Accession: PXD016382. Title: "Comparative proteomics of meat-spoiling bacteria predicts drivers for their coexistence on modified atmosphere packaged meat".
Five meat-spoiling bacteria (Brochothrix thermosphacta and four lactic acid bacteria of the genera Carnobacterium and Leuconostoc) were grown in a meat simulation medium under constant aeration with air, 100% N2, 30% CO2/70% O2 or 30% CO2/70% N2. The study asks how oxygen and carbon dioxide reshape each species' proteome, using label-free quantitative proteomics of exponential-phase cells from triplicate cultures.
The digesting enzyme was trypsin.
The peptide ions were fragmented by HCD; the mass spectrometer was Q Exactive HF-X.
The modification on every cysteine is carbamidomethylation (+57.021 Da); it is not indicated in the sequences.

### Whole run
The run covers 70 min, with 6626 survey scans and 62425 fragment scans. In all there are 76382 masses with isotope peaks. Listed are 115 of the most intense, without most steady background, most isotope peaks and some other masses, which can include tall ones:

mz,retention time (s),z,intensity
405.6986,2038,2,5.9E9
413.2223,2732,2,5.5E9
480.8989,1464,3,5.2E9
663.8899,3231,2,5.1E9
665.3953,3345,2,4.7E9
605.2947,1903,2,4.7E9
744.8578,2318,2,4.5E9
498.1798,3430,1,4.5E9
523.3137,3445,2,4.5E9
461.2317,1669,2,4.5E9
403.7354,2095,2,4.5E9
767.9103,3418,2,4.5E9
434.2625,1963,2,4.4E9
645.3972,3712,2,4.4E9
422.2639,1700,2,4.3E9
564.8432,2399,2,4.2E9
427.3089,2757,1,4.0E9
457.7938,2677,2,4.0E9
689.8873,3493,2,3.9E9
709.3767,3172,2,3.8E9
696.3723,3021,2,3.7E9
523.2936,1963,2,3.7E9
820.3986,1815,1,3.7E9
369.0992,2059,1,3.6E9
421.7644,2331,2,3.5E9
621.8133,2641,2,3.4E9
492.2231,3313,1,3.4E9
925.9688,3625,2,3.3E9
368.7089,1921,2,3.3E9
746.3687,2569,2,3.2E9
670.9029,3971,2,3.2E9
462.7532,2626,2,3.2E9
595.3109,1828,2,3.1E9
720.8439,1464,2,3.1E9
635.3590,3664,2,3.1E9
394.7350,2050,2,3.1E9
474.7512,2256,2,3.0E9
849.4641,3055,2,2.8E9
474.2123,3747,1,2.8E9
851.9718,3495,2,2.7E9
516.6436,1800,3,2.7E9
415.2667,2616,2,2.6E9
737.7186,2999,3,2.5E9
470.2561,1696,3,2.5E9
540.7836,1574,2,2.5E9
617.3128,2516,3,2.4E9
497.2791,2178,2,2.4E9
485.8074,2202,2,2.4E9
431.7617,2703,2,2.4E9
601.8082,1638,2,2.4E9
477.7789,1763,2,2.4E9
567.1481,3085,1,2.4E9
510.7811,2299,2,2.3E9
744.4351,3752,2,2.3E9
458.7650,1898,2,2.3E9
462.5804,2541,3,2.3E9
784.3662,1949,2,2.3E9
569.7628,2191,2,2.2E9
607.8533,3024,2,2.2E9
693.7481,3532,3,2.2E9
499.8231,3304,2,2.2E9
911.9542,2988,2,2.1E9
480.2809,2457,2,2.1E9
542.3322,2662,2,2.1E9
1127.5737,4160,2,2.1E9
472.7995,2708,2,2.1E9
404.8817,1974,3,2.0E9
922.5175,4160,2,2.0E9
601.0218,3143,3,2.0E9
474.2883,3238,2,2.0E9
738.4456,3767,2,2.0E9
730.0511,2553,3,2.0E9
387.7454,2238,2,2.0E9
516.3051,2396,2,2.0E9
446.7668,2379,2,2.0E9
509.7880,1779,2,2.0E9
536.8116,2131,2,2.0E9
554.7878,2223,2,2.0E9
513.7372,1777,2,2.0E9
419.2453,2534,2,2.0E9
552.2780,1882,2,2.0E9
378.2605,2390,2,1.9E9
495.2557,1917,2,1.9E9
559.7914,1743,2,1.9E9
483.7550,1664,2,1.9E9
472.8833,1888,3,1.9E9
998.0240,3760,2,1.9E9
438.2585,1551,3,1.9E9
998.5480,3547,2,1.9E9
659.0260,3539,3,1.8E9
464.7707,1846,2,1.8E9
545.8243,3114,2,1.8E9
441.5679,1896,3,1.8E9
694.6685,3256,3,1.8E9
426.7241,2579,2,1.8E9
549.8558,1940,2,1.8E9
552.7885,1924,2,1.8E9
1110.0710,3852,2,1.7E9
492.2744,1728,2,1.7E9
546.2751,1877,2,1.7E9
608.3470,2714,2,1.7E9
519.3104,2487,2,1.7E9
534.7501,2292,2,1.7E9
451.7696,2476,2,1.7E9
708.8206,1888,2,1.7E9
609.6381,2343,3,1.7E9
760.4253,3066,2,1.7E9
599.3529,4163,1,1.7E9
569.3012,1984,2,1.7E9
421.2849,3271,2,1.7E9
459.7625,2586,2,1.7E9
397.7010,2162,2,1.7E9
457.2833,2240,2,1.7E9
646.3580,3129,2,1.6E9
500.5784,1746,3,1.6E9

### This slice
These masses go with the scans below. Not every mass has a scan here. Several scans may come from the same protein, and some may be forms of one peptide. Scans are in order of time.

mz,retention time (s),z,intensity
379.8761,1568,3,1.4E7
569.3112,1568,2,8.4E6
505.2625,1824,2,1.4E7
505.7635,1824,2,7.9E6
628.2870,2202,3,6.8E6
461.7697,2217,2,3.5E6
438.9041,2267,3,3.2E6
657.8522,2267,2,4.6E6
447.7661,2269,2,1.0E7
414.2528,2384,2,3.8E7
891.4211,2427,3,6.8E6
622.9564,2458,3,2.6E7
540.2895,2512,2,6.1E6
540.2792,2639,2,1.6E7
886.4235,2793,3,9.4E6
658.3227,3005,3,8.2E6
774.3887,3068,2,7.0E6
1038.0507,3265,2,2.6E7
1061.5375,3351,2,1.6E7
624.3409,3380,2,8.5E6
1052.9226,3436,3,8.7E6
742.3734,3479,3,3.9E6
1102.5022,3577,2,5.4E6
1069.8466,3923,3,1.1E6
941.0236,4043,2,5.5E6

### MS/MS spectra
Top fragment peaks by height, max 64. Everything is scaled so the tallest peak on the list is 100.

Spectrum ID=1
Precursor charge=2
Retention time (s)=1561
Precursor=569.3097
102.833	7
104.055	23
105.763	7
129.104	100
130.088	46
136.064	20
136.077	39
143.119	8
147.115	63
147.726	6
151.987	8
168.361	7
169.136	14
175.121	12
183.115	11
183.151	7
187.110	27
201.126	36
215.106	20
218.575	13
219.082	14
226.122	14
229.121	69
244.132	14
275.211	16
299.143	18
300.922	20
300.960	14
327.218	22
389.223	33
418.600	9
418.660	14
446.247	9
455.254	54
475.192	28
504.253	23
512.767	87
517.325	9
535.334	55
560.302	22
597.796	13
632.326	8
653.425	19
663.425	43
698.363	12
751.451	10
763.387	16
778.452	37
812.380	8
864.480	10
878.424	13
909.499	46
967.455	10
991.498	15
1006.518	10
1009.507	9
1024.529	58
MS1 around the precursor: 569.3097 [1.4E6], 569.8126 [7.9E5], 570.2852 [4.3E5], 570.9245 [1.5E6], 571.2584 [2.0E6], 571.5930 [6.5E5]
Ion assignments:
| m/z | ion |
|---|---|
| 104.055 | Imm-M |
| 129.104 | y1-H2O |
| 130.088 | y1-NH3 |
| 136.077 | Imm-Y |
| 147.115 | y1 |
| 201.126 | a2 |
| 229.121 | b2 |
| 244.132 | DK internal |
| 275.211 | y2 |
| 389.223 | KPY internal |
| 446.247 | y7-H2O++ |
| 455.254 | y7++ |
| 475.192 | b4 |
| 504.253 | y8-NH3++ |
| 512.767 | y8++ |
| 535.334 | y4 |
| 560.302 | precursor-H2O++ |
| 663.425 | y5 |
| 778.452 | y6 |
| 909.499 | y7 |
| 991.498 | b8 |
| 1006.518 | y8-H2O |
| 1024.529 | y8 |
Peptide call: IDMDKPYKK (confidence 99%)
Source protein: UvrABC system protein A (uvrA, A0AAW9JU16)

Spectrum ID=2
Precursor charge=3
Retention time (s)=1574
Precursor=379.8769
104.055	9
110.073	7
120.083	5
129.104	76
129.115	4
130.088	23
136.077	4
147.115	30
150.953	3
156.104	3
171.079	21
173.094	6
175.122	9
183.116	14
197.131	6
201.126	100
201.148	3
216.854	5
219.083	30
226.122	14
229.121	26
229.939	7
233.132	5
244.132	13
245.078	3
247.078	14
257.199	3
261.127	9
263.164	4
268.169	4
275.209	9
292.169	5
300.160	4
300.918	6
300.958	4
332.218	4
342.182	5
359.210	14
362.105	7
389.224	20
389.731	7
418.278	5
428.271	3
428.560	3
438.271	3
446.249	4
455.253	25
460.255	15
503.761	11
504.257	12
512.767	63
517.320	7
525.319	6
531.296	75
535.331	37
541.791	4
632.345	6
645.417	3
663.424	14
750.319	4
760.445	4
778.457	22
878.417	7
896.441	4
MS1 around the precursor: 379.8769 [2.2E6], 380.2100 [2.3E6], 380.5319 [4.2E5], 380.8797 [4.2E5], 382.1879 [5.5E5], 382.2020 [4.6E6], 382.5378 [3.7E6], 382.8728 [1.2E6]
Same neutral mass as scan 1, in a different charge state and at about the same time. The peaks in common include scan 1's b2, y1, y2, y4, y5, y6, y7++ and y8++.
Ion assignments:
| m/z | ion |
|---|---|
| 104.055 | Imm-M |
| 129.104 | y1-H2O |
| 130.088 | y1-NH3 |
| 136.077 | Imm-Y |
| 147.115 | y1 |
| 201.126 | a2 |
| 219.083 | DM-CO internal |
| 229.121 | b2 |
| 233.132 | PY-CO internal |
| 244.132 | DK internal |
| 247.078 | DM internal |
| 257.199 | y2-H2O |
| 261.127 | PY internal |
| 268.169 | y4++ |
| 275.209 | y2 |
| 292.169 | YK internal |
| 332.218 | y5++ |
| 342.182 | y8+++ |
| 362.105 | DMD internal |
| 389.224 | KPY internal |
| 389.731 | y6++ |
| 446.249 | y7-H2O++ |
| 455.253 | y7++ |
| 503.761 | y8-H2O++ |
| 504.257 | y8-NH3++ |
| 512.767 | y8++ |
| 517.320 | y4-H2O |
| 535.331 | y4 |
| 663.424 | y5 |
| 760.445 | y6-H2O |
| 778.457 | y6 |
Peptide call: IDMDKPYKK (confidence 99%)
Source protein: UvrABC system protein A (uvrA, A0AAW9JU16)

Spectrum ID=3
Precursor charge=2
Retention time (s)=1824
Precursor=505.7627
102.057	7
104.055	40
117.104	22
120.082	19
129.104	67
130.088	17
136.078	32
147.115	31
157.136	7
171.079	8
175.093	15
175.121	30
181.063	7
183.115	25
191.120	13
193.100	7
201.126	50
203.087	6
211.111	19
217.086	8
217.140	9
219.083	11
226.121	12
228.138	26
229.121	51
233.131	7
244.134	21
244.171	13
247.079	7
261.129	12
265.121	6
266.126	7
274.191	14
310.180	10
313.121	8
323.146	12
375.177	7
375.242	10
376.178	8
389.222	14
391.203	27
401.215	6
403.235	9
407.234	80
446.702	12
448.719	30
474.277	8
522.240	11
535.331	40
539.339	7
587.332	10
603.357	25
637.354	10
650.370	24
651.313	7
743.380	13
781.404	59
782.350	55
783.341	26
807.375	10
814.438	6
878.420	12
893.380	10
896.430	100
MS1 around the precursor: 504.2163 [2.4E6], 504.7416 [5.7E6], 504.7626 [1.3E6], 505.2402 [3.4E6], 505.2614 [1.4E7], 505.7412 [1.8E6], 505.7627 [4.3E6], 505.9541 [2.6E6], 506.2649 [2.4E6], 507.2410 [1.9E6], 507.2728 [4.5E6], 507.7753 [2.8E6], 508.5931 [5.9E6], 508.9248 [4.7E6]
Ion assignments:
| m/z | ion |
|---|---|
| 104.055 | Imm-M |
| 129.104 | y1-H2O |
| 130.088 | y1-NH3 |
| 136.078 | Imm-Y |
| 147.115 | y1 |
| 201.126 | a2 |
| 211.111 | b2-H2O |
| 219.083 | DM-CO internal |
| 229.121 | b2 |
| 233.131 | PY-CO internal |
| 244.134 | DK internal |
| 247.079 | DM internal |
| 261.129 | PY internal |
| 310.180 | y2 |
| 375.177 | MDK internal |
| 389.222 | y3-H2O |
| 391.203 | y6++ |
| 407.234 | y3 |
| 448.719 | y7++ |
| 535.331 | y4 |
| 781.404 | y6 |
| 878.420 | y7-H2O |
| 896.430 | y7 |
Peptide call: IDMDKPYK via the M+1 peak (confidence 99%)
Source protein: UvrABC system protein A (uvrA, A0AAW9JU16)

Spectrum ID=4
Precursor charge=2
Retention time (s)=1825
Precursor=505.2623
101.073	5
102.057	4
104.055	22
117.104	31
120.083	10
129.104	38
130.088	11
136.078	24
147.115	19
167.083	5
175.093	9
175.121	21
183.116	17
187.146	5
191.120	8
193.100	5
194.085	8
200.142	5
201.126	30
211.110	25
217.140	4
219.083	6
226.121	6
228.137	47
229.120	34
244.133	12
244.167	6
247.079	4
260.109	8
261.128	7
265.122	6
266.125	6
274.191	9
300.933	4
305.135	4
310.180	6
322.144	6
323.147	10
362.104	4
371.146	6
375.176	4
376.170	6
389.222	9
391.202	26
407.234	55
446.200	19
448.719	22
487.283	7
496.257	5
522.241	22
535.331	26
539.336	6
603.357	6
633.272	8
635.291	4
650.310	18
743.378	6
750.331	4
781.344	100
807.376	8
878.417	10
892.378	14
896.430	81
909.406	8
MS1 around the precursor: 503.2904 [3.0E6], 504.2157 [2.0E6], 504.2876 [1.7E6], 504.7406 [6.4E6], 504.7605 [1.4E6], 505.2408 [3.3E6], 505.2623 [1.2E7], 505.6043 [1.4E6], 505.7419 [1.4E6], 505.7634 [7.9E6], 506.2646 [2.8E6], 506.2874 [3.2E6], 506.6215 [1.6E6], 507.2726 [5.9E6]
Relative to scan 1, this peptide measures about 128.09 Da lighter. Recurring here: that scan's b2 and y1. Shifted by that mass, divided by the ion's charge: that scan's y4 to 407.234 (y3 here), y5 to 535.331 (y4 here), y7++ to 391.202 (y6++ here), y8 to 896.430 (y7 here), y8++ to 448.719 (y7++ here).
Ion assignments:
| m/z | ion |
|---|---|
| 104.055 | Imm-M |
| 129.104 | y1-H2O |
| 130.088 | y1-NH3 |
| 136.078 | Imm-Y |
| 147.115 | y1 |
| 201.126 | a2 |
| 211.110 | b2-H2O |
| 219.083 | DM-CO internal |
| 229.120 | b2 |
| 244.133 | DK internal |
| 247.079 | DM internal |
| 261.128 | PY internal |
| 310.180 | y2 |
| 362.104 | DMD internal |
| 375.176 | MDK internal |
| 389.222 | y3-H2O |
| 391.202 | y6++ |
| 407.234 | y3 |
| 448.719 | y7++ |
| 496.257 | precursor-H2O++ |
| 535.331 | y4 |
| 878.417 | y7-H2O |
| 896.430 | y7 |
Peptide call: IDMDKPYK (confidence 95%)
Source protein: UvrABC system protein A (uvrA, A0AAW9JU16)

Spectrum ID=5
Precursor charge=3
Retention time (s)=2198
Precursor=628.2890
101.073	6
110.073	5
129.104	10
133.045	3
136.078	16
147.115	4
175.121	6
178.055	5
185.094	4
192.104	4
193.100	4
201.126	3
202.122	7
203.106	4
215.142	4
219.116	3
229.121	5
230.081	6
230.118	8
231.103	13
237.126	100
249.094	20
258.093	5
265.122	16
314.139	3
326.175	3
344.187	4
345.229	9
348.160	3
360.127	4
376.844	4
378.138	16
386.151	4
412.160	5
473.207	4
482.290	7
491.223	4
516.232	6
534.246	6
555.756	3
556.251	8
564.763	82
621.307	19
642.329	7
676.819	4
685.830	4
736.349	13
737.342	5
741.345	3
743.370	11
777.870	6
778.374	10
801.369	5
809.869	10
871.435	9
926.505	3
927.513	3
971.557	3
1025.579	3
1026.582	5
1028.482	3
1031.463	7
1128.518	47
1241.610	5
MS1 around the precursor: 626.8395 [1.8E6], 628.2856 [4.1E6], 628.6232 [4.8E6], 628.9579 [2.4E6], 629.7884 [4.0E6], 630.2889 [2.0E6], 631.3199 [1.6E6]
Ion assignments:
| m/z | ion |
|---|---|
| 101.073 | Imm-Q |
| 110.073 | Imm-H |
| 133.045 | Imm-C(cam) |
| 136.078 | Imm-Y |
| 175.121 | y1 |
| 202.122 | QT-CO internal |
| 203.106 | TE-CO internal |
| 230.118 | QT internal |
| 231.103 | TE internal |
| 237.126 | a2 |
| 249.094 | M(ox)T internal |
| 258.093 | PC internal |
| 265.122 | b2 |
| 326.175 | TEL-H2O internal |
| 344.187 | TEL internal |
| 345.229 | y3 |
| 348.160 | b3-CH4SO |
| 360.127 | M(ox)TE-H2O internal |
| 378.138 | M(ox)TE internal |
| 412.160 | b3 |
| 482.290 | y4 |
| 491.223 | M(ox)TEL internal |
| 516.232 | y8++ |
| 555.756 | y9-H2O++ |
| 556.251 | y9-NH3++ |
| 564.763 | y9++ |
| 621.307 | y10++ |
| 642.329 | y5 |
| 676.819 | y11-H2O++ |
| 685.830 | y11++ |
| 736.349 | y12++ |
| 743.370 | y6 |
| 777.870 | y13-CH4SO++ |
| 778.374 | y13-CH4SO++ isotope |
| 809.869 | y13++ |
| 871.435 | y7 |
| 1031.463 | y8 |
| 1128.518 | y9 |
| 1241.610 | y10 |
Peptide call: TYM(ox)TELPCQTCHGLR (confidence 99%)
Source protein: UvrABC system protein A (uvrA, A0AAW9JU16)

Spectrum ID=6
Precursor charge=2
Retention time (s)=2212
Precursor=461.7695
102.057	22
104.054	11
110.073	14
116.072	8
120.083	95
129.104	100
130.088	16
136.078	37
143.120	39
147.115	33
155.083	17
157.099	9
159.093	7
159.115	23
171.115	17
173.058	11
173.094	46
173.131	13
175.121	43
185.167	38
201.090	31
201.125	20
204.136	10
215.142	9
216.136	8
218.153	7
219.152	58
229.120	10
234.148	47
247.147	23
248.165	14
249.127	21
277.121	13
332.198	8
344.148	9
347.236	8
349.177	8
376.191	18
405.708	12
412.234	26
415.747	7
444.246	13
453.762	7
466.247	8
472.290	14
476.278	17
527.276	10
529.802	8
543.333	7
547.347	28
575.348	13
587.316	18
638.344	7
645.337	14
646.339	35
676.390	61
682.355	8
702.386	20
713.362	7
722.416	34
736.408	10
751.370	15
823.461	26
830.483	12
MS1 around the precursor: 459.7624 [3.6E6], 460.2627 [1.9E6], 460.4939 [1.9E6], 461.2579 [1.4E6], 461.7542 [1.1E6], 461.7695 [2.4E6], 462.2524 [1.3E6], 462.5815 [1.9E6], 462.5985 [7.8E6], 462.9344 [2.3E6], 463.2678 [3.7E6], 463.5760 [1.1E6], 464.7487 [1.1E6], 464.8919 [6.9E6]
Ion assignments:
| m/z | ion |
|---|---|
| 102.057 | Imm-E |
| 104.054 | Imm-M |
| 120.083 | Imm-F |
| 175.121 | y1 |
| 219.152 | a2 |
| 247.147 | b2 |
| 376.191 | b3 |
| 412.234 | y6++ |
| 547.347 | y4 |
| 676.390 | y5 |
| 823.461 | y6 |
Peptide call: VFEMIKR (confidence 80%)
Source protein: UvrABC system protein A (uvrA, A0AAW9JU16), if the peptide is right

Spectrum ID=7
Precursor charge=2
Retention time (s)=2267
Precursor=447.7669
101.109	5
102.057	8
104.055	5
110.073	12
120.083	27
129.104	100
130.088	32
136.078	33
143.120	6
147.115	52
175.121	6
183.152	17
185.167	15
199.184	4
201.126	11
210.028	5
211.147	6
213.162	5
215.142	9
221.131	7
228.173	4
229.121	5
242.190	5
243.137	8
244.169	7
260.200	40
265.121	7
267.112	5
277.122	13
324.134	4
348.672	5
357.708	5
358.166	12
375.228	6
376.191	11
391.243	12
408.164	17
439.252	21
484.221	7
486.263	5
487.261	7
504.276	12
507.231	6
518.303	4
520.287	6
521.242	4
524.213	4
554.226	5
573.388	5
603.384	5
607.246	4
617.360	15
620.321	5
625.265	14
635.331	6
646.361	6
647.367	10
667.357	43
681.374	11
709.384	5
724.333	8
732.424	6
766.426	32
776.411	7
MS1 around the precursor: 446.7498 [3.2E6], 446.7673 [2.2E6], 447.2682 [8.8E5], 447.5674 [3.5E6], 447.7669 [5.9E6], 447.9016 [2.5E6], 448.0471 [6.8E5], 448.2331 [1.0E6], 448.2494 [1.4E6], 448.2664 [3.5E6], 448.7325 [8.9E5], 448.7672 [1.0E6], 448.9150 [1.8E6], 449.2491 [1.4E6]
Ion assignments:
| m/z | ion |
|---|---|
| 101.109 | a1 |
| 102.057 | Imm-E |
| 104.055 | Imm-M |
| 120.083 | Imm-F |
| 129.104 | y1-H2O |
| 130.088 | y1-NH3 |
| 147.115 | y1 |
| 211.147 | b2-NH3 |
| 228.173 | b2 |
| 242.190 | y2-H2O |
| 260.200 | y2 |
| 376.191 | VFE internal |
| 391.243 | y3 |
| 408.164 | FEM internal |
| 439.252 | precursor-NH3++ |
| 487.261 | b4-NH3 |
| 507.231 | VFEM internal |
| 520.287 | y4 |
| 635.331 | b5 |
| 667.357 | y5 |
| 766.426 | y6 |
Peptide call: KVFEMIK (confidence 99%)
Source protein: UvrABC system protein A (uvrA, A0AAW9JU16)
Probably mixed in: TGEHEAVLEDLK (3+), giving y3 375.228, y4 504.276, b5 554.226, y5 617.360, b6 625.265, b7 724.333

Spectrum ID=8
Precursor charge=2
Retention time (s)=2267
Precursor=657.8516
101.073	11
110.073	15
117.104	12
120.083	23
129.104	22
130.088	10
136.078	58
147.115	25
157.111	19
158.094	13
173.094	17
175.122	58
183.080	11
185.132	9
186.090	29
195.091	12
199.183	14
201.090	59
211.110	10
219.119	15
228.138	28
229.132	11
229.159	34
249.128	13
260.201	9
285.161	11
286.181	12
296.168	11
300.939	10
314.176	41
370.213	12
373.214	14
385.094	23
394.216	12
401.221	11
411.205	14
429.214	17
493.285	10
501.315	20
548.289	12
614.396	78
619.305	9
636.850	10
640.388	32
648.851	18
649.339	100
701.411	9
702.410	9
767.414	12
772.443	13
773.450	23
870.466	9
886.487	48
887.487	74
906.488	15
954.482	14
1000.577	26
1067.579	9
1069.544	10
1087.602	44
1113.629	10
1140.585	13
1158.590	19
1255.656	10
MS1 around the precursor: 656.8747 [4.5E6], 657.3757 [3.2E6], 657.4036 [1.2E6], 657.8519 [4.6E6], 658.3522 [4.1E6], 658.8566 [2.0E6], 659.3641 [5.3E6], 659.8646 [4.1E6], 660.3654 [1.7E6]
Ion assignments:
| m/z | ion |
|---|---|
| 136.078 | Imm-Y |
| 157.111 | y1-H2O |
| 158.094 | y1-NH3 |
| 175.122 | y1 |
| 229.132 | y2-NH3 |
| 548.289 | b4 |
| 648.851 | precursor-H2O++ |
| 649.339 | precursor-NH3++ |
| 767.414 | y7 |
| 906.488 | b8 |
| 1069.544 | b9 |
| 1140.585 | b10 |
| 1158.590 | y10 |
Peptide call: RYVESLSAYAR (confidence 90%)
Source protein: UvrABC system protein A (uvrA, A0AAW9JU16)

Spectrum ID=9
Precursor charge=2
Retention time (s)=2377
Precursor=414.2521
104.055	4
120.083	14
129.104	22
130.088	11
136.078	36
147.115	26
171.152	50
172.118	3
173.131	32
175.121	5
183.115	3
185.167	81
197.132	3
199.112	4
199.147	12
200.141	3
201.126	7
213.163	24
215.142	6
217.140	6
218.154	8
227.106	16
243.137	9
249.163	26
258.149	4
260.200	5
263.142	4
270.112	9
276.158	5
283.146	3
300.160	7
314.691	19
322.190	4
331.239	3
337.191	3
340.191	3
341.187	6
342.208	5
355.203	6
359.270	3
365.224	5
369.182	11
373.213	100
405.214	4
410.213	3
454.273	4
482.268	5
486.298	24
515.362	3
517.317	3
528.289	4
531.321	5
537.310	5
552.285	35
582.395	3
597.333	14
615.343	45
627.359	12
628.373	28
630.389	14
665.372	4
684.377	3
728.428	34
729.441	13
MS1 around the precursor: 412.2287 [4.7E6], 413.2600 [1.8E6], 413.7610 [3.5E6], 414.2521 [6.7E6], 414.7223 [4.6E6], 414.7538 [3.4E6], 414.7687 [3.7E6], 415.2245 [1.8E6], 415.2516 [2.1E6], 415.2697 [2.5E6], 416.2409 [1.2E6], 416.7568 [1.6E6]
Ion assignments:
| m/z | ion |
|---|---|
| 129.104 | y1-H2O |
| 130.088 | y1-NH3 |
| 147.115 | y1 |
| 185.167 | a2 |
| 199.112 | PE-CO internal |
| 213.163 | b2 |
| 215.142 | LE-CO internal |
| 227.106 | PE internal |
| 243.137 | LE internal |
| 258.149 | y2-H2O |
| 276.158 | y2 |
| 340.191 | ELP internal |
| 342.208 | b3 |
| 355.203 | y3-H2O |
| 373.213 | y3 |
| 486.298 | y4 |
| 597.333 | y5-H2O |
| 615.343 | y5 |
| 728.428 | y6 |
Peptide call: VLELPEK (confidence 99%)
Source protein: UvrABC system protein A (uvrA, A0AAW9JU16)

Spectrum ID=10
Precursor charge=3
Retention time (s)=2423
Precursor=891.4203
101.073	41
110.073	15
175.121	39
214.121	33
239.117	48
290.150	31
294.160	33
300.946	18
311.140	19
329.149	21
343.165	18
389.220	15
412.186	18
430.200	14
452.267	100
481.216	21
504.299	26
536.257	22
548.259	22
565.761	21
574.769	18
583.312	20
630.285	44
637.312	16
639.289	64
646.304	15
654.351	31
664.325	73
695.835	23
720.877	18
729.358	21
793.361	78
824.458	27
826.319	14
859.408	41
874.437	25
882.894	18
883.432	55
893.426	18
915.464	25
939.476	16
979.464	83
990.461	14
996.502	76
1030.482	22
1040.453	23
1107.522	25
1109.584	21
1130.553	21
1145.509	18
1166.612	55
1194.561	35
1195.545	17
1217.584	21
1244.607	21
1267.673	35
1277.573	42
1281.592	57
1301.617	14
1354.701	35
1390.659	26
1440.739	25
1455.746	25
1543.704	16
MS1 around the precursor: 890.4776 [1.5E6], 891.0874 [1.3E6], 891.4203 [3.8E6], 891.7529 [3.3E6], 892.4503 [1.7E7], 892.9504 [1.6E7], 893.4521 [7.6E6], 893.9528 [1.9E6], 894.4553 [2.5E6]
Ion assignments:
| m/z | ion |
|---|---|
| 101.073 | Imm-Q |
| 110.073 | Imm-H |
| 175.121 | y1 |
| 290.150 | y2 |
| 294.160 | b3 |
| 389.220 | y3 |
| 504.299 | b5 |
| 536.257 | y4 |
| 565.761 | b11-H2O++ |
| 574.769 | b11++ |
| 630.285 | b12-H2O++ |
| 639.289 | b12++ |
| 646.304 | y5-H2O |
| 695.835 | b13++ |
| 729.358 | y6-CH4SO |
| 793.361 | y6 |
| 915.464 | y8-CH4SO |
| 979.464 | y8 |
| 990.461 | b9 |
| 1107.522 | y9 |
| 1130.553 | y10-CH4SO |
| 1194.561 | y10 |
| 1217.584 | y11-CH4SO |
| 1277.573 | b12 |
| 1281.592 | y11 |
| 1390.659 | b13 |
Peptide call: VGHPICPNDGTEISSQSVEQM(ox)VDR via the M+1 peak (confidence 99%)
Source protein: UvrABC system protein A (uvrA, A0AAW9JU16)

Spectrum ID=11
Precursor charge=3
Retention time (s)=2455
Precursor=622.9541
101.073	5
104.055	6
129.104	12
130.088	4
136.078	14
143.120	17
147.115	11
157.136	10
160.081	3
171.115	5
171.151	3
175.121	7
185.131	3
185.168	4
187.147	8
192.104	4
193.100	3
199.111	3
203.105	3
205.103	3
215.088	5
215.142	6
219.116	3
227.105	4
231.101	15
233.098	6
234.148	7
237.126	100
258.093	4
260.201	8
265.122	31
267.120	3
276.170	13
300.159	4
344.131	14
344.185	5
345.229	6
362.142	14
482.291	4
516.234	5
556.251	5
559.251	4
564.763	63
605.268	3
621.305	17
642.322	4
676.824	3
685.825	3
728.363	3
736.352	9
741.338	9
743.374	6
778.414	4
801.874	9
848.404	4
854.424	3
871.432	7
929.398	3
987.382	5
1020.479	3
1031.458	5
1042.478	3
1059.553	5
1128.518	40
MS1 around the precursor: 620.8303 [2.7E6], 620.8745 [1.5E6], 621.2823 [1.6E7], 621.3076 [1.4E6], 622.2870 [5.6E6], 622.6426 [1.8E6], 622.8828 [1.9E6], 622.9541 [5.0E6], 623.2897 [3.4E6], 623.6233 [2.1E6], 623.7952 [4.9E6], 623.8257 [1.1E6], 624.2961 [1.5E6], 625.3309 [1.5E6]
Relative to scan 5, the neutral mass is about 16.00 Da lighter. The peaks in common include scan 5's y7, y8, y8++, y9, y9++, y10++, y11++ and y12++. Shifted by that mass, divided by the ion's charge: scan 5's y13++ to 801.874.
Ion assignments:
| m/z | ion |
|---|---|
| 101.073 | Imm-Q |
| 104.055 | Imm-M |
| 136.078 | Imm-Y |
| 143.120 | GL-CO internal |
| 171.115 | GL internal |
| 175.121 | y1 |
| 203.105 | TE-CO internal |
| 205.103 | MT-CO internal |
| 215.088 | MT-H2O internal |
| 231.101 | TE internal |
| 233.098 | MT internal |
| 237.126 | a2 |
| 258.093 | PC internal |
| 265.122 | b2 |
| 344.131 | MTE-H2O internal |
| 344.185 | TEL internal |
| 345.229 | y3 |
| 362.142 | MTE internal |
| 482.291 | y4 |
| 516.234 | y8++ |
| 556.251 | y9-NH3++ |
| 564.763 | y9++ |
| 621.305 | y10++ |
| 642.322 | y5 |
| 676.824 | y11-H2O++ |
| 685.825 | y11++ |
| 736.352 | y12++ |
| 743.374 | y6 |
| 801.874 | y13++ |
| 871.432 | y7 |
| 1031.458 | y8 |
| 1128.518 | y9 |
Peptide call: TYMTELPCQTCHGLR (confidence 99%)
Source protein: UvrABC system protein A (uvrA, A0AAW9JU16)

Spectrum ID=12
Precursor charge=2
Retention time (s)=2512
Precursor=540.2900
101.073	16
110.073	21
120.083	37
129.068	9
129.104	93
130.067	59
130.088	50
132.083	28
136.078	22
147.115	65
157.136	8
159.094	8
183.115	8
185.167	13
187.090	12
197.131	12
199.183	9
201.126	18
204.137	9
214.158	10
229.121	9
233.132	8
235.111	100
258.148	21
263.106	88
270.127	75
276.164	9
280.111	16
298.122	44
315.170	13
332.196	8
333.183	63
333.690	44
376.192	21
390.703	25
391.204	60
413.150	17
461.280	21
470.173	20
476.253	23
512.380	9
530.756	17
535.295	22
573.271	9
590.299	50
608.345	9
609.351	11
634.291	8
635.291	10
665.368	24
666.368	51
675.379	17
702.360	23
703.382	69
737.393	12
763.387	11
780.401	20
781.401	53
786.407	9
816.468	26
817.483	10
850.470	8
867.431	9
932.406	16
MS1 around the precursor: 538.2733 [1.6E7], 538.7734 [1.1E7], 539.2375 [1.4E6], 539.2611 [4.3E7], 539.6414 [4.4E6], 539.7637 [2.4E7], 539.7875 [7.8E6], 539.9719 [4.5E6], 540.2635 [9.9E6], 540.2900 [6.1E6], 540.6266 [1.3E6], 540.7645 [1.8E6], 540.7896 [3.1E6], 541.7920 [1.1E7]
Ion assignments:
| m/z | ion |
|---|---|
| 101.073 | Imm-Q |
| 120.083 | Imm-F |
| 129.104 | y1-H2O |
| 130.088 | y1-NH3 |
| 147.115 | y1 |
| 204.137 | y2 |
| 235.111 | a2 |
| 263.106 | b2 |
| 315.170 | y3-NH3 |
| 332.196 | y3 |
| 376.192 | b3 |
| 476.253 | y5 |
| 573.271 | y6-NH3 |
| 590.299 | y6 |
| 703.382 | y7 |
| 816.468 | y8 |
Peptide call: DFILNGSQGK via the M+1 peak (confidence 99%)
Source protein: UvrABC system protein A (uvrA, A0AAW9JU16)

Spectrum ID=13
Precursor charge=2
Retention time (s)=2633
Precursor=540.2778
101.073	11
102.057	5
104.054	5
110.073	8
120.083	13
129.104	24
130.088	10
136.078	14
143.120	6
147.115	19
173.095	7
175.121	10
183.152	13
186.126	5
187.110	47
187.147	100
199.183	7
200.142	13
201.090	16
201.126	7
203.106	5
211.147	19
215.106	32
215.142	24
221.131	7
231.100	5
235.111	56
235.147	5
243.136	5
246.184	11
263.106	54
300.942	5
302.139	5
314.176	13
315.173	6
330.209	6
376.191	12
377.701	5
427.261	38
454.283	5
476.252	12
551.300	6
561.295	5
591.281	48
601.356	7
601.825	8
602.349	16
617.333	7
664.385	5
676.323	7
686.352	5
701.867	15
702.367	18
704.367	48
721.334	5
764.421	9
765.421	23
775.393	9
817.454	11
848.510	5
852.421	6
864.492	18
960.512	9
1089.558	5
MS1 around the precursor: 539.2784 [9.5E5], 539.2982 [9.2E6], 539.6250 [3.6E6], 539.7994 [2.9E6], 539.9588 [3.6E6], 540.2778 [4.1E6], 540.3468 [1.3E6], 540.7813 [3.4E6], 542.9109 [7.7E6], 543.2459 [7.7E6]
Ion assignments:
| m/z | ion |
|---|---|
| 101.073 | Imm-Q |
| 120.083 | Imm-F |
| 129.104 | y1-H2O |
| 130.088 | y1-NH3 |
| 147.115 | y1 |
| 186.126 | y2-H2O |
| 187.110 | y2-NH3 |
| 235.111 | a2 |
| 263.106 | b2 |
| 315.173 | y3-NH3 |
| 376.191 | b3 |
| 476.252 | y5 |
| 591.281 | y6 |
| 686.352 | y7-H2O |
| 704.367 | y7 |
| 817.454 | y8 |
Peptide call: DFILN(deam)GSQGK (confidence 99%)
Source protein: UvrABC system protein A (uvrA, A0AAW9JU16)

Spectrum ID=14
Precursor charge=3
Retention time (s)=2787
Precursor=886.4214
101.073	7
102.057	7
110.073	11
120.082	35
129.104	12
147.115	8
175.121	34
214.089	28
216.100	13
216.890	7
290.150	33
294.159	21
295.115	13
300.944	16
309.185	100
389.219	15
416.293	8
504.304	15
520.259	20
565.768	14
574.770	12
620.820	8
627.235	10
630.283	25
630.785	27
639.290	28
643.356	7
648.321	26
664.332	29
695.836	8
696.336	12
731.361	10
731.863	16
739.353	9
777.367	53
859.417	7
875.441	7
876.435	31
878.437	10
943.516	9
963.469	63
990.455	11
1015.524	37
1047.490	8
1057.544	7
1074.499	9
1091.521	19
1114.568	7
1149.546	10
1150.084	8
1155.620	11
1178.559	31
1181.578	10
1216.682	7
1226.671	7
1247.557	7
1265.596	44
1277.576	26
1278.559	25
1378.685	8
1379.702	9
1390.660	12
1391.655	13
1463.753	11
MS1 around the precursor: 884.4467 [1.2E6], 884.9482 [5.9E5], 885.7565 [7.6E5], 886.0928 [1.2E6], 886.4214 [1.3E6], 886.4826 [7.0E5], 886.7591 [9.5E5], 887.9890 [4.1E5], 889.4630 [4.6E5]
Ion assignments:
| m/z | ion |
|---|---|
| 101.073 | Imm-Q |
| 102.057 | Imm-E |
| 110.073 | Imm-H |
| 129.104 | a2 |
| 175.121 | y1 |
| 216.100 | SQ internal |
| 290.150 | y2 |
| 294.159 | b3 |
| 389.219 | y3 |
| 504.304 | b5 |
| 520.259 | y4 |
| 565.768 | b11-H2O++ |
| 574.770 | b11++ |
| 630.283 | b12-H2O++ |
| 630.785 | b12-NH3++ |
| 639.290 | b12++ |
| 648.321 | y5 |
| 664.332 | b6 |
| 695.836 | b13++ |
| 696.336 | b13++ isotope |
| 739.353 | b14++ |
| 777.367 | y6 |
| 859.417 | y7-NH3 |
| 876.435 | y7 |
| 963.469 | y8 |
| 990.455 | b9 |
| 1047.490 | b10 |
| 1074.499 | y9-NH3 |
| 1091.521 | y9 |
| 1178.559 | y10 |
| 1265.596 | y11 |
| 1277.576 | b12 |
| 1378.685 | y12 |
| 1390.660 | b13 |
| 1391.655 | b13 isotope |
Peptide call: VGHPICPNDGTEISSQSVEQMVDR via the M+2 peak (confidence 99%)
Source protein: UvrABC system protein A (uvrA, A0AAW9JU16)

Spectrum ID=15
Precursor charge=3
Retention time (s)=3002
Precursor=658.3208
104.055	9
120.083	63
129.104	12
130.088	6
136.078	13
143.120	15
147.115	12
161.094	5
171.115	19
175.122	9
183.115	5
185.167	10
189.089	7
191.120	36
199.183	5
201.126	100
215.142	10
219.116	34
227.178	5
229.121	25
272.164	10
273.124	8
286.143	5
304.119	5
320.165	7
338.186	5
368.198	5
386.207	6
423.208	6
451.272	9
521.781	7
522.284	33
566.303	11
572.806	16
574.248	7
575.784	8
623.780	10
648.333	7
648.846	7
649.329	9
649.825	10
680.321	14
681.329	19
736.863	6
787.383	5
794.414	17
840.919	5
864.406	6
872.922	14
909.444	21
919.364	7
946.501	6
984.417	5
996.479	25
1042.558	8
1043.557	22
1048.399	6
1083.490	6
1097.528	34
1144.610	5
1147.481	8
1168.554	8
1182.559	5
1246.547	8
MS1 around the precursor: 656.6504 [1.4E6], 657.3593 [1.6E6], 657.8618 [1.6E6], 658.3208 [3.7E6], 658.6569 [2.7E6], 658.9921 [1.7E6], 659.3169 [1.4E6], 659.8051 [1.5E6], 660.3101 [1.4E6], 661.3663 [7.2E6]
Ion assignments:
| m/z | ion |
|---|---|
| 104.055 | Imm-M |
| 175.122 | y1 |
| 201.126 | a2 |
| 229.121 | b2 |
| 273.124 | GNT internal |
| 286.143 | b3 |
| 386.207 | LGNT internal |
| 423.208 | y3 |
| 574.248 | y9++ |
| 623.780 | y10++ |
| 680.321 | y11++ |
| 736.863 | y12++ |
| 787.383 | y13++ |
| 840.919 | y15-CH4SO++ |
| 864.406 | y15-NH3++ |
| 872.922 | y15++ |
| 919.364 | y7 |
| 984.417 | y8-CH4SO |
| 1048.399 | y8 |
| 1147.481 | y9 |
| 1182.559 | y10-CH4SO |
| 1246.547 | y10 |
Peptide call: DLGNTLIVVEHDEDTM(ox)R (confidence 99%)
Source protein: UvrABC system protein A (uvrA, A0AAW9JU16)

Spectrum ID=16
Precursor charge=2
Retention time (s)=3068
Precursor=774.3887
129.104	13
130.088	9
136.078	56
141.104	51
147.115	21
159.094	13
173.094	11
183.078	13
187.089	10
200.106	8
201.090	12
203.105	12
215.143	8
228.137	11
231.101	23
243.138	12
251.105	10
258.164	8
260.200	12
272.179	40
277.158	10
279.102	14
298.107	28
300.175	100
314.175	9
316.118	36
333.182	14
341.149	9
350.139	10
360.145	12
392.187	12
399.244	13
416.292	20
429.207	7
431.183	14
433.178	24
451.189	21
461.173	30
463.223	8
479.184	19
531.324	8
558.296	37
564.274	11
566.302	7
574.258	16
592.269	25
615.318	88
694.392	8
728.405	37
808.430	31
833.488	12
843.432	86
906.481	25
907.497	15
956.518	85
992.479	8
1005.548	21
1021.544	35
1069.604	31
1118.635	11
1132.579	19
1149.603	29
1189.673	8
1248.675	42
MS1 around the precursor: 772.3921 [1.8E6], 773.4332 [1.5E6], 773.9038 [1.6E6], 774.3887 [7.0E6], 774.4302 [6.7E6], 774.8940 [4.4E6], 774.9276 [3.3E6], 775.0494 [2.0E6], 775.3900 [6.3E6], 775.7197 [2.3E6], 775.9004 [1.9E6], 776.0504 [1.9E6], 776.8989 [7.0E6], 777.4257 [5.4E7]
Ion assignments:
| m/z | ion |
|---|---|
| 129.104 | y1-H2O |
| 130.088 | y1-NH3 |
| 136.078 | Imm-Y |
| 147.115 | y1 |
| 173.094 | a2 |
| 183.078 | b2-H2O |
| 201.090 | b2 |
| 251.105 | DY-CO internal |
| 277.158 | YL internal |
| 279.102 | DY internal |
| 298.107 | b3-H2O |
| 316.118 | b3 |
| 333.182 | y3 |
| 350.139 | ADY internal |
| 392.187 | DYL internal |
| 451.189 | a4 |
| 461.173 | b4-H2O |
| 463.223 | ADYL internal |
| 479.184 | b4 |
| 558.296 | y6 |
| 564.274 | a5 |
| 574.258 | b5-H2O |
| 592.269 | b5 |
| 615.318 | y7 |
| 728.405 | y8 |
| 843.432 | y9 |
| 956.518 | y10 |
| 1069.604 | y11 |
Peptide call: EADYLIDIGPGAGEK (confidence 90%)
Source protein: UvrABC system protein A (uvrA, A0AAW9JU16)
Probably mixed in: IWVQNVNYDGVIK (2+), giving y2 260.200, b2 300.175, b3 399.244, y4 416.292, y5 531.324, y7 808.430, y8 907.497, y9 1021.544, y10 1149.603, y11 1248.675

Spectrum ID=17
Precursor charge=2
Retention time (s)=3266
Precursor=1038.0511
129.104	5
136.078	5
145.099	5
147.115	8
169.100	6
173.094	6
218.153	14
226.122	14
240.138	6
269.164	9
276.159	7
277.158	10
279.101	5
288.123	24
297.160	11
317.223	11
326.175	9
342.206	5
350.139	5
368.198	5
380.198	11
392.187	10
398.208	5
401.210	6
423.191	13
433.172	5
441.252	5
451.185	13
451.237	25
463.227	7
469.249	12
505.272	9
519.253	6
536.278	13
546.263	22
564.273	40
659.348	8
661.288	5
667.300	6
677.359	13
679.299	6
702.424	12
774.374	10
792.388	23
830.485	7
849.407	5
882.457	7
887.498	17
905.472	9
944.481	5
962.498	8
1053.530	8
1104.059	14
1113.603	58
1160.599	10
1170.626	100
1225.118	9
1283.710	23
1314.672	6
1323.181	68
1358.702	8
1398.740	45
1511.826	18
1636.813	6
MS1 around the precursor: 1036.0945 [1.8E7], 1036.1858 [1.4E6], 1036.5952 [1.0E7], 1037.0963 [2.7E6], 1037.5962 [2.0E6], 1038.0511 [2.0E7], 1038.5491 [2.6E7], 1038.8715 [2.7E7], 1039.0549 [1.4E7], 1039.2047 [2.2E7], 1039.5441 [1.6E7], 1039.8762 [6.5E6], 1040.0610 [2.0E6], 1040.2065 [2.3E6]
Ion assignments:
| m/z | ion |
|---|---|
| 129.104 | y1-H2O |
| 136.078 | Imm-Y |
| 145.099 | a2 |
| 147.115 | y1 |
| 173.094 | b2 |
| 218.153 | y2 |
| 277.158 | YL internal |
| 279.101 | DY internal |
| 288.123 | b3 |
| 317.223 | y3 |
| 342.206 | LID internal |
| 350.139 | ADY internal |
| 392.187 | DYL internal |
| 423.191 | a4 |
| 451.185 | b4 |
| 463.227 | ADYL internal |
| 505.272 | DYLI internal |
| 536.278 | a5 |
| 546.263 | b5-H2O |
| 564.273 | b5 |
| 659.348 | b6-H2O |
| 677.359 | b6 |
| 702.424 | y8 |
| 774.374 | b7-H2O |
| 792.388 | b7 |
| 830.485 | y10 |
| 887.498 | y11 |
| 905.472 | b8 |
| 944.481 | b9-H2O |
| 962.498 | b9 |
| 1113.603 | y13 |
| 1170.626 | y14 |
| 1283.710 | y15 |
| 1398.740 | y16 |
| 1511.826 | y17 |
Peptide call: TADYLIDLGPEGGAGGGTLVAK (confidence 99%)
Source protein: a variant or close relative of UvrABC system protein A (uvrA, A0AAW9JU16)

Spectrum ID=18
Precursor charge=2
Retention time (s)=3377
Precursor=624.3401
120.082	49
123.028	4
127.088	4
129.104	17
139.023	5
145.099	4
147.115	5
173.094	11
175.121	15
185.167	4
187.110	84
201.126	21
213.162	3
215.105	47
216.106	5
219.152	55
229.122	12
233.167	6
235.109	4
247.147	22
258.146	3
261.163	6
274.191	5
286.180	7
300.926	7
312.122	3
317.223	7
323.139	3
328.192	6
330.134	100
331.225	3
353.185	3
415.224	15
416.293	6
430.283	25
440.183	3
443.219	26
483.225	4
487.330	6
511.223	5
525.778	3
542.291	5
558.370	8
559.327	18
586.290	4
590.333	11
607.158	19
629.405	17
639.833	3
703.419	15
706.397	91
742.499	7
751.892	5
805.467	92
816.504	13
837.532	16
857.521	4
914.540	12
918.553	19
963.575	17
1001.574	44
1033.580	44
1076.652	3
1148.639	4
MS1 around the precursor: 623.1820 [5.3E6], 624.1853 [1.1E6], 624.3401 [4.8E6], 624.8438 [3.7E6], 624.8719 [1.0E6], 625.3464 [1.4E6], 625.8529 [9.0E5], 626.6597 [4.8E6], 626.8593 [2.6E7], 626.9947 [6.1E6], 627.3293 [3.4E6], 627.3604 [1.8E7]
Ion assignments:
| m/z | ion |
|---|---|
| 120.082 | Imm-F |
| 175.121 | y1 |
| 185.167 | IV-CO internal |
| 187.110 | a2 |
| 201.126 | DI-CO internal |
| 213.162 | IV internal |
| 215.105 | b2 |
| 229.122 | DI internal |
| 274.191 | y2 |
| 312.122 | b3-H2O |
| 328.192 | VDI internal |
| 330.134 | b3 |
| 415.224 | a4 |
| 430.283 | y4 |
| 443.219 | b4 |
| 542.291 | b5 |
| 559.327 | y5 |
| 706.397 | y6 |
| 805.467 | y7 |
| 918.553 | y8 |
| 1033.580 | y9 |
Peptide call: DVDIVFEGVVR (confidence 90%)
Source protein: UvrABC system protein A (uvrA, A0AAW9JU16)
Probably mixed in: VFSGDIAAAVGLK (2+), giving y1 147.115, b2 247.147, y3 317.223, y4 416.293, y5 487.330, y6 558.370, y7 629.405, y9 857.521, y10 914.540, y11 1001.574, y12 1148.639

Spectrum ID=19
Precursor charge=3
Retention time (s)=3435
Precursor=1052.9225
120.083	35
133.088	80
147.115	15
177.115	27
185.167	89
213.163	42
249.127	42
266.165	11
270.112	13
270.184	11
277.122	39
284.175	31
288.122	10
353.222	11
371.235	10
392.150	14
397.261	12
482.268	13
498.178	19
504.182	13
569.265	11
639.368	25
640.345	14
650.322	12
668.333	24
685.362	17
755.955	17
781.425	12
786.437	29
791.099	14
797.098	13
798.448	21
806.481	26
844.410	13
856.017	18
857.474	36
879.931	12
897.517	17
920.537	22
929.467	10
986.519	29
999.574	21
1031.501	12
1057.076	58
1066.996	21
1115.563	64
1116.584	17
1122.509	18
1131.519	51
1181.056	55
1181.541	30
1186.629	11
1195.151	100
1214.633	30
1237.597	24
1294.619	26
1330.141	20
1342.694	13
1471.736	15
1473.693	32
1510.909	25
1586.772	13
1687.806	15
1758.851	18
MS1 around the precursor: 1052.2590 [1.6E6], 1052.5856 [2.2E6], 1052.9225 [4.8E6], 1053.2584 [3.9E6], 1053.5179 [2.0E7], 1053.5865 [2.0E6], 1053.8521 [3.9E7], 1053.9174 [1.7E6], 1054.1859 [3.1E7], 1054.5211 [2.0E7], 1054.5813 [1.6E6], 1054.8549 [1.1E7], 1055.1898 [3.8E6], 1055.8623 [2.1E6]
Ion assignments:
| m/z | ion |
|---|---|
| 147.115 | y1 |
| 270.112 | b3-H2O |
| 288.122 | b3 |
| 755.955 | y14++ |
| 806.481 | y15++ |
| 1510.909 | y14 |
| 1758.851 | b19 |
Peptide call: TADYLIDLGPEGGAGGGTLVAKGTPEEVIKVK via the M+1 peak (confidence 30%); or PIIRDDRPDLLYPTLESKFNAVVEDIK (confidence 10%)
Source protein: a variant or close relative of UvrABC system protein A (uvrA, A0AAW9JU16), if the peptide is right

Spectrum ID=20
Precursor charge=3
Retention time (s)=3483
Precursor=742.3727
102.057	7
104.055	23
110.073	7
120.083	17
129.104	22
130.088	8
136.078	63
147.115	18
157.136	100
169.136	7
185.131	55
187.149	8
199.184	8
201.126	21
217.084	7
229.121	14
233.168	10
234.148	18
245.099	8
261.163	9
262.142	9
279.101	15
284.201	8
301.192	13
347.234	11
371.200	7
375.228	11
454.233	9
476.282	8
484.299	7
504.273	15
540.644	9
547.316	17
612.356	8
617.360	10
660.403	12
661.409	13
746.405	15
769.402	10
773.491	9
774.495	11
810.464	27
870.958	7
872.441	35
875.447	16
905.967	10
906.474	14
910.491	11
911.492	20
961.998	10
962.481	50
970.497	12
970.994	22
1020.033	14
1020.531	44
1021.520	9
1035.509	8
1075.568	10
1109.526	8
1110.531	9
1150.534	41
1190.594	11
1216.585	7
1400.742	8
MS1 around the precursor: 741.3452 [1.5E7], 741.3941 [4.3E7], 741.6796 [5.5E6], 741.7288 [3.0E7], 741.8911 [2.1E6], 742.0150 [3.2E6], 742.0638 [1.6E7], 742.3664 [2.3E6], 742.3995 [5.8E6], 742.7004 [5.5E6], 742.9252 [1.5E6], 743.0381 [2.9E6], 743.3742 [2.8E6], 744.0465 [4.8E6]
Ion assignments:
| m/z | ion |
|---|---|
| 102.057 | Imm-E |
| 104.055 | Imm-M |
| 129.104 | y1-H2O |
| 130.088 | y1-NH3 |
| 136.078 | Imm-Y |
| 147.115 | y1 |
| 262.142 | y2 |
| 371.200 | b6++ |
| 375.228 | y3 |
| 484.299 | b4 |
| 504.273 | y4 |
| 612.356 | b5 |
| 617.360 | y5 |
| 746.405 | y6 |
| 872.441 | b7 |
| 875.447 | y7 |
| 962.481 | y8 |
| 1035.509 | b8 |
| 1075.568 | y9 |
| 1150.534 | b9 |
| 1190.594 | y10 |
Peptide call: LRVDQEMYDISEEIELDK (confidence 99%)
Source protein: UvrABC system protein A (uvrA, A0AAW9JU16)
Probably mixed in: AIVEATTHFEDYALLAELSK (3+), giving b2 185.131, y2 234.148, b3 284.201, y3 347.234, y5 547.316, y6 660.403, y7 773.491

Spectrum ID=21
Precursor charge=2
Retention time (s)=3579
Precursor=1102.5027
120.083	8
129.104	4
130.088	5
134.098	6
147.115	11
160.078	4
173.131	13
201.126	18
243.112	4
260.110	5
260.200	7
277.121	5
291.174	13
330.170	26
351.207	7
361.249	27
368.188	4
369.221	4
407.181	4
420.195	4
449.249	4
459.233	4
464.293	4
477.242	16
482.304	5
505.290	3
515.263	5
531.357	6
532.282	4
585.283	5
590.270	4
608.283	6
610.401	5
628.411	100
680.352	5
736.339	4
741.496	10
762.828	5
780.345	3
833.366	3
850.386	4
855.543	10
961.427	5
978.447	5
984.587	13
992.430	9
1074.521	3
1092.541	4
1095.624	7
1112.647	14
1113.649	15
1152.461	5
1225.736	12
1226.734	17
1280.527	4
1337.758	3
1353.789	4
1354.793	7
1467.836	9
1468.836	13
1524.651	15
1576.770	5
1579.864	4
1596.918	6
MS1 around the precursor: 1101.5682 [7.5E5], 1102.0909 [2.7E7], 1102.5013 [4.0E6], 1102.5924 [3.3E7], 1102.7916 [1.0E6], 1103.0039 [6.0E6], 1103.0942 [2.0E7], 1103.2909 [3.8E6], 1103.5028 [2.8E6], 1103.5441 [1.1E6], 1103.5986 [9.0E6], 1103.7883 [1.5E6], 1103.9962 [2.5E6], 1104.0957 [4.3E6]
Ion assignments:
| m/z | ion |
|---|---|
| 120.083 | Imm-F |
| 129.104 | y1-H2O |
| 130.088 | y1-NH3 |
| 147.115 | y1 |
| 505.290 | y5 |
| 680.352 | b6 |
| 762.828 | y14++ |
| 780.345 | y7 |
| 992.430 | y9 |
| 1152.461 | y10 |
| 1280.527 | y12 |
| 1524.651 | y14 |
Peptide call: LFSFNAPFGACPDCDGLGMK (confidence 90%)
Source protein: UvrABC system protein A (uvrA, A0AAW9JU16)
Probably mixed in: SLEFMQNQLQENLPGLTIK (2+), giving b2 201.126, y2 260.200, b3 330.170, y3 361.249, b4 477.242, y5 531.357, b5 608.283, y6 628.411, b6 736.339, y7 741.496, b7 850.386, y8 855.543, b8 978.447, y9 984.587, y10 1112.647, y11 1225.736, y12 1353.789, y13 1467.836

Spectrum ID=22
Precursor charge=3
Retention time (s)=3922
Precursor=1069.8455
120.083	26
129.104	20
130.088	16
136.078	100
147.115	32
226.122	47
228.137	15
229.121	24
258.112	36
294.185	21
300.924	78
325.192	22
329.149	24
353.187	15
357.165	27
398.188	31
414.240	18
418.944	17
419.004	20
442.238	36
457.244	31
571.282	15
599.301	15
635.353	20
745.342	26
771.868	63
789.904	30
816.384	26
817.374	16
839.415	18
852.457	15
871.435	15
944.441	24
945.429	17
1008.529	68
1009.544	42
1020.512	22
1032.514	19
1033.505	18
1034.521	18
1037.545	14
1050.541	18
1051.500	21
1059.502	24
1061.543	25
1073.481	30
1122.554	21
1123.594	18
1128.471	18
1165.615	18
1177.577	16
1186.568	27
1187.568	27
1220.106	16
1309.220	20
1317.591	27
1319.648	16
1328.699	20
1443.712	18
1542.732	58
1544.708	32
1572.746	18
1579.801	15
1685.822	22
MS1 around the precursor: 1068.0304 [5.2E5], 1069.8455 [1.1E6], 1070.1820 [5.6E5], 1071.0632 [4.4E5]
Ion assignments:
| m/z | ion |
|---|---|
| 120.083 | Imm-F |
| 129.104 | y1-H2O |
| 130.088 | y1-NH3 |
| 136.078 | Imm-Y |
| 147.115 | y1 |
| 258.112 | b3 |
| 294.185 | y2 |
| 325.192 | NPI internal |
| 329.149 | EQA internal |
| 353.187 | b4-H2O |
| 357.165 | PQM internal |
| 398.188 | PWN internal |
| 414.240 | a5 |
| 442.238 | b5 |
| 457.244 | y3 |
| 745.342 | y5 |
| 771.868 | y12++ |
| 816.384 | y6 |
| 839.415 | b8 |
| 944.441 | y7 |
| 1032.514 | b10-NH3 |
| 1073.481 | y8 |
| 1186.568 | y9 |
| 1187.568 | y9 isotope |
| 1319.648 | b13-H2O |
| 1542.732 | y12 |
Peptide call: EGAIAPWNPISSNYYPQMLEQACQYFK via the M+2 peak (confidence 90%)
Source protein: UvrABC system protein A (uvrA, A0AAW9JU16)

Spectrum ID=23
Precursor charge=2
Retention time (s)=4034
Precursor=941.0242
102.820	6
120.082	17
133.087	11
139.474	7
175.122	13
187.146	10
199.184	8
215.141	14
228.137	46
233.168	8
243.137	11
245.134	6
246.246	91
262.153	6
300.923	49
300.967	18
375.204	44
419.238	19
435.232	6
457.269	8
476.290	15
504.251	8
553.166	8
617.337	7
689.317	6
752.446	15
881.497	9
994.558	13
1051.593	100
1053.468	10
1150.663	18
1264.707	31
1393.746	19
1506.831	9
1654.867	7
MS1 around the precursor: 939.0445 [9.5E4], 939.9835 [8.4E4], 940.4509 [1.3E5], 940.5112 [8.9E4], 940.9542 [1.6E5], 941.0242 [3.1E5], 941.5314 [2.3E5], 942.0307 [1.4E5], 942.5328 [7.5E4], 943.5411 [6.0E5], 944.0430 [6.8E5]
Ion assignments:
| m/z | ion |
|---|---|
| 120.082 | Imm-F |
| 175.122 | y1 |
| 187.146 | LT-CO internal |
| 215.141 | LT internal |
| 228.137 | b2 |
| 243.137 | LE internal |
| 262.153 | y2 |
| 375.204 | b3 |
| 476.290 | y4 |
| 504.251 | NFLE internal |
| 617.337 | b5 |
| 752.446 | y6 |
| 881.497 | y7 |
| 994.558 | y8 |
| 1051.593 | y9 |
| 1150.663 | y10 |
| 1264.707 | y11 |
| 1393.746 | y12 |
| 1506.831 | y13 |
Peptide call: LNFLENVGLEYLTLSR (confidence 99%)
Source protein: UvrABC system protein A (uvrA, A0AAW9JU16)

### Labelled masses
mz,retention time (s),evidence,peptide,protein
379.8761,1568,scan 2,IDMDKPYKK,uvrA
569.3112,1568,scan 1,IDMDKPYKK,uvrA
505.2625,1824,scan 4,IDMDKPYK,uvrA
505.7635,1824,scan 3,IDMDKPYK via the M+1 peak,uvrA
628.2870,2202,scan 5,TYM(ox)TELPCQTCHGLR,uvrA
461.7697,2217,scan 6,VFEMIKR (uncertain),"uvrA, if the peptide is right"
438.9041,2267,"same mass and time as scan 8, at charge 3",RYVESLSAYAR,uvrA
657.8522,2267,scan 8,RYVESLSAYAR,uvrA
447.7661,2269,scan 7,KVFEMIK,uvrA
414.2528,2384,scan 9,VLELPEK,uvrA
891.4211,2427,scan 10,VGHPICPNDGTEISSQSVEQM(ox)VDR via the M+1 peak,uvrA
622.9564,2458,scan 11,TYMTELPCQTCHGLR,uvrA
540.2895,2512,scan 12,DFILNGSQGK via the M+1 peak,uvrA
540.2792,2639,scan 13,DFILN(deam)GSQGK,uvrA
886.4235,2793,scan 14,VGHPICPNDGTEISSQSVEQMVDR via the M+2 peak,uvrA
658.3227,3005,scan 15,DLGNTLIVVEHDEDTM(ox)R,uvrA
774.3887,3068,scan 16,EADYLIDIGPGAGEK,uvrA
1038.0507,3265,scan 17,TADYLIDLGPEGGAGGGTLVAK,a variant or close relative of uvrA
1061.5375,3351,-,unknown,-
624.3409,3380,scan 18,DVDIVFEGVVR,uvrA
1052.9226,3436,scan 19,TADYLIDLGPEGGAGGGTLVAKGTPEEVIKVK via the M+1 peak (only a guess),"a variant or close relative of uvrA, if the peptide is right"
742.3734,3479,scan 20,LRVDQEMYDISEEIELDK,uvrA
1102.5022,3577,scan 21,LFSFNAPFGACPDCDGLGMK,uvrA
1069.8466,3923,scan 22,EGAIAPWNPISSNYYPQMLEQACQYFK via the M+2 peak,uvrA
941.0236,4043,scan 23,LNFLENVGLEYLTLSR,uvrA

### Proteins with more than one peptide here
- Scans 1, 2, 3, 4, 5, 7, 8, 9, 10, 11, 12, 13, 14, 15, 16, 17, 18, 20, 21, 22 and 23: 16 peptides of UvrABC system protein A (uvrA, A0AAW9JU16) or of its close relatives. Scans 6 and 19 may belong here too.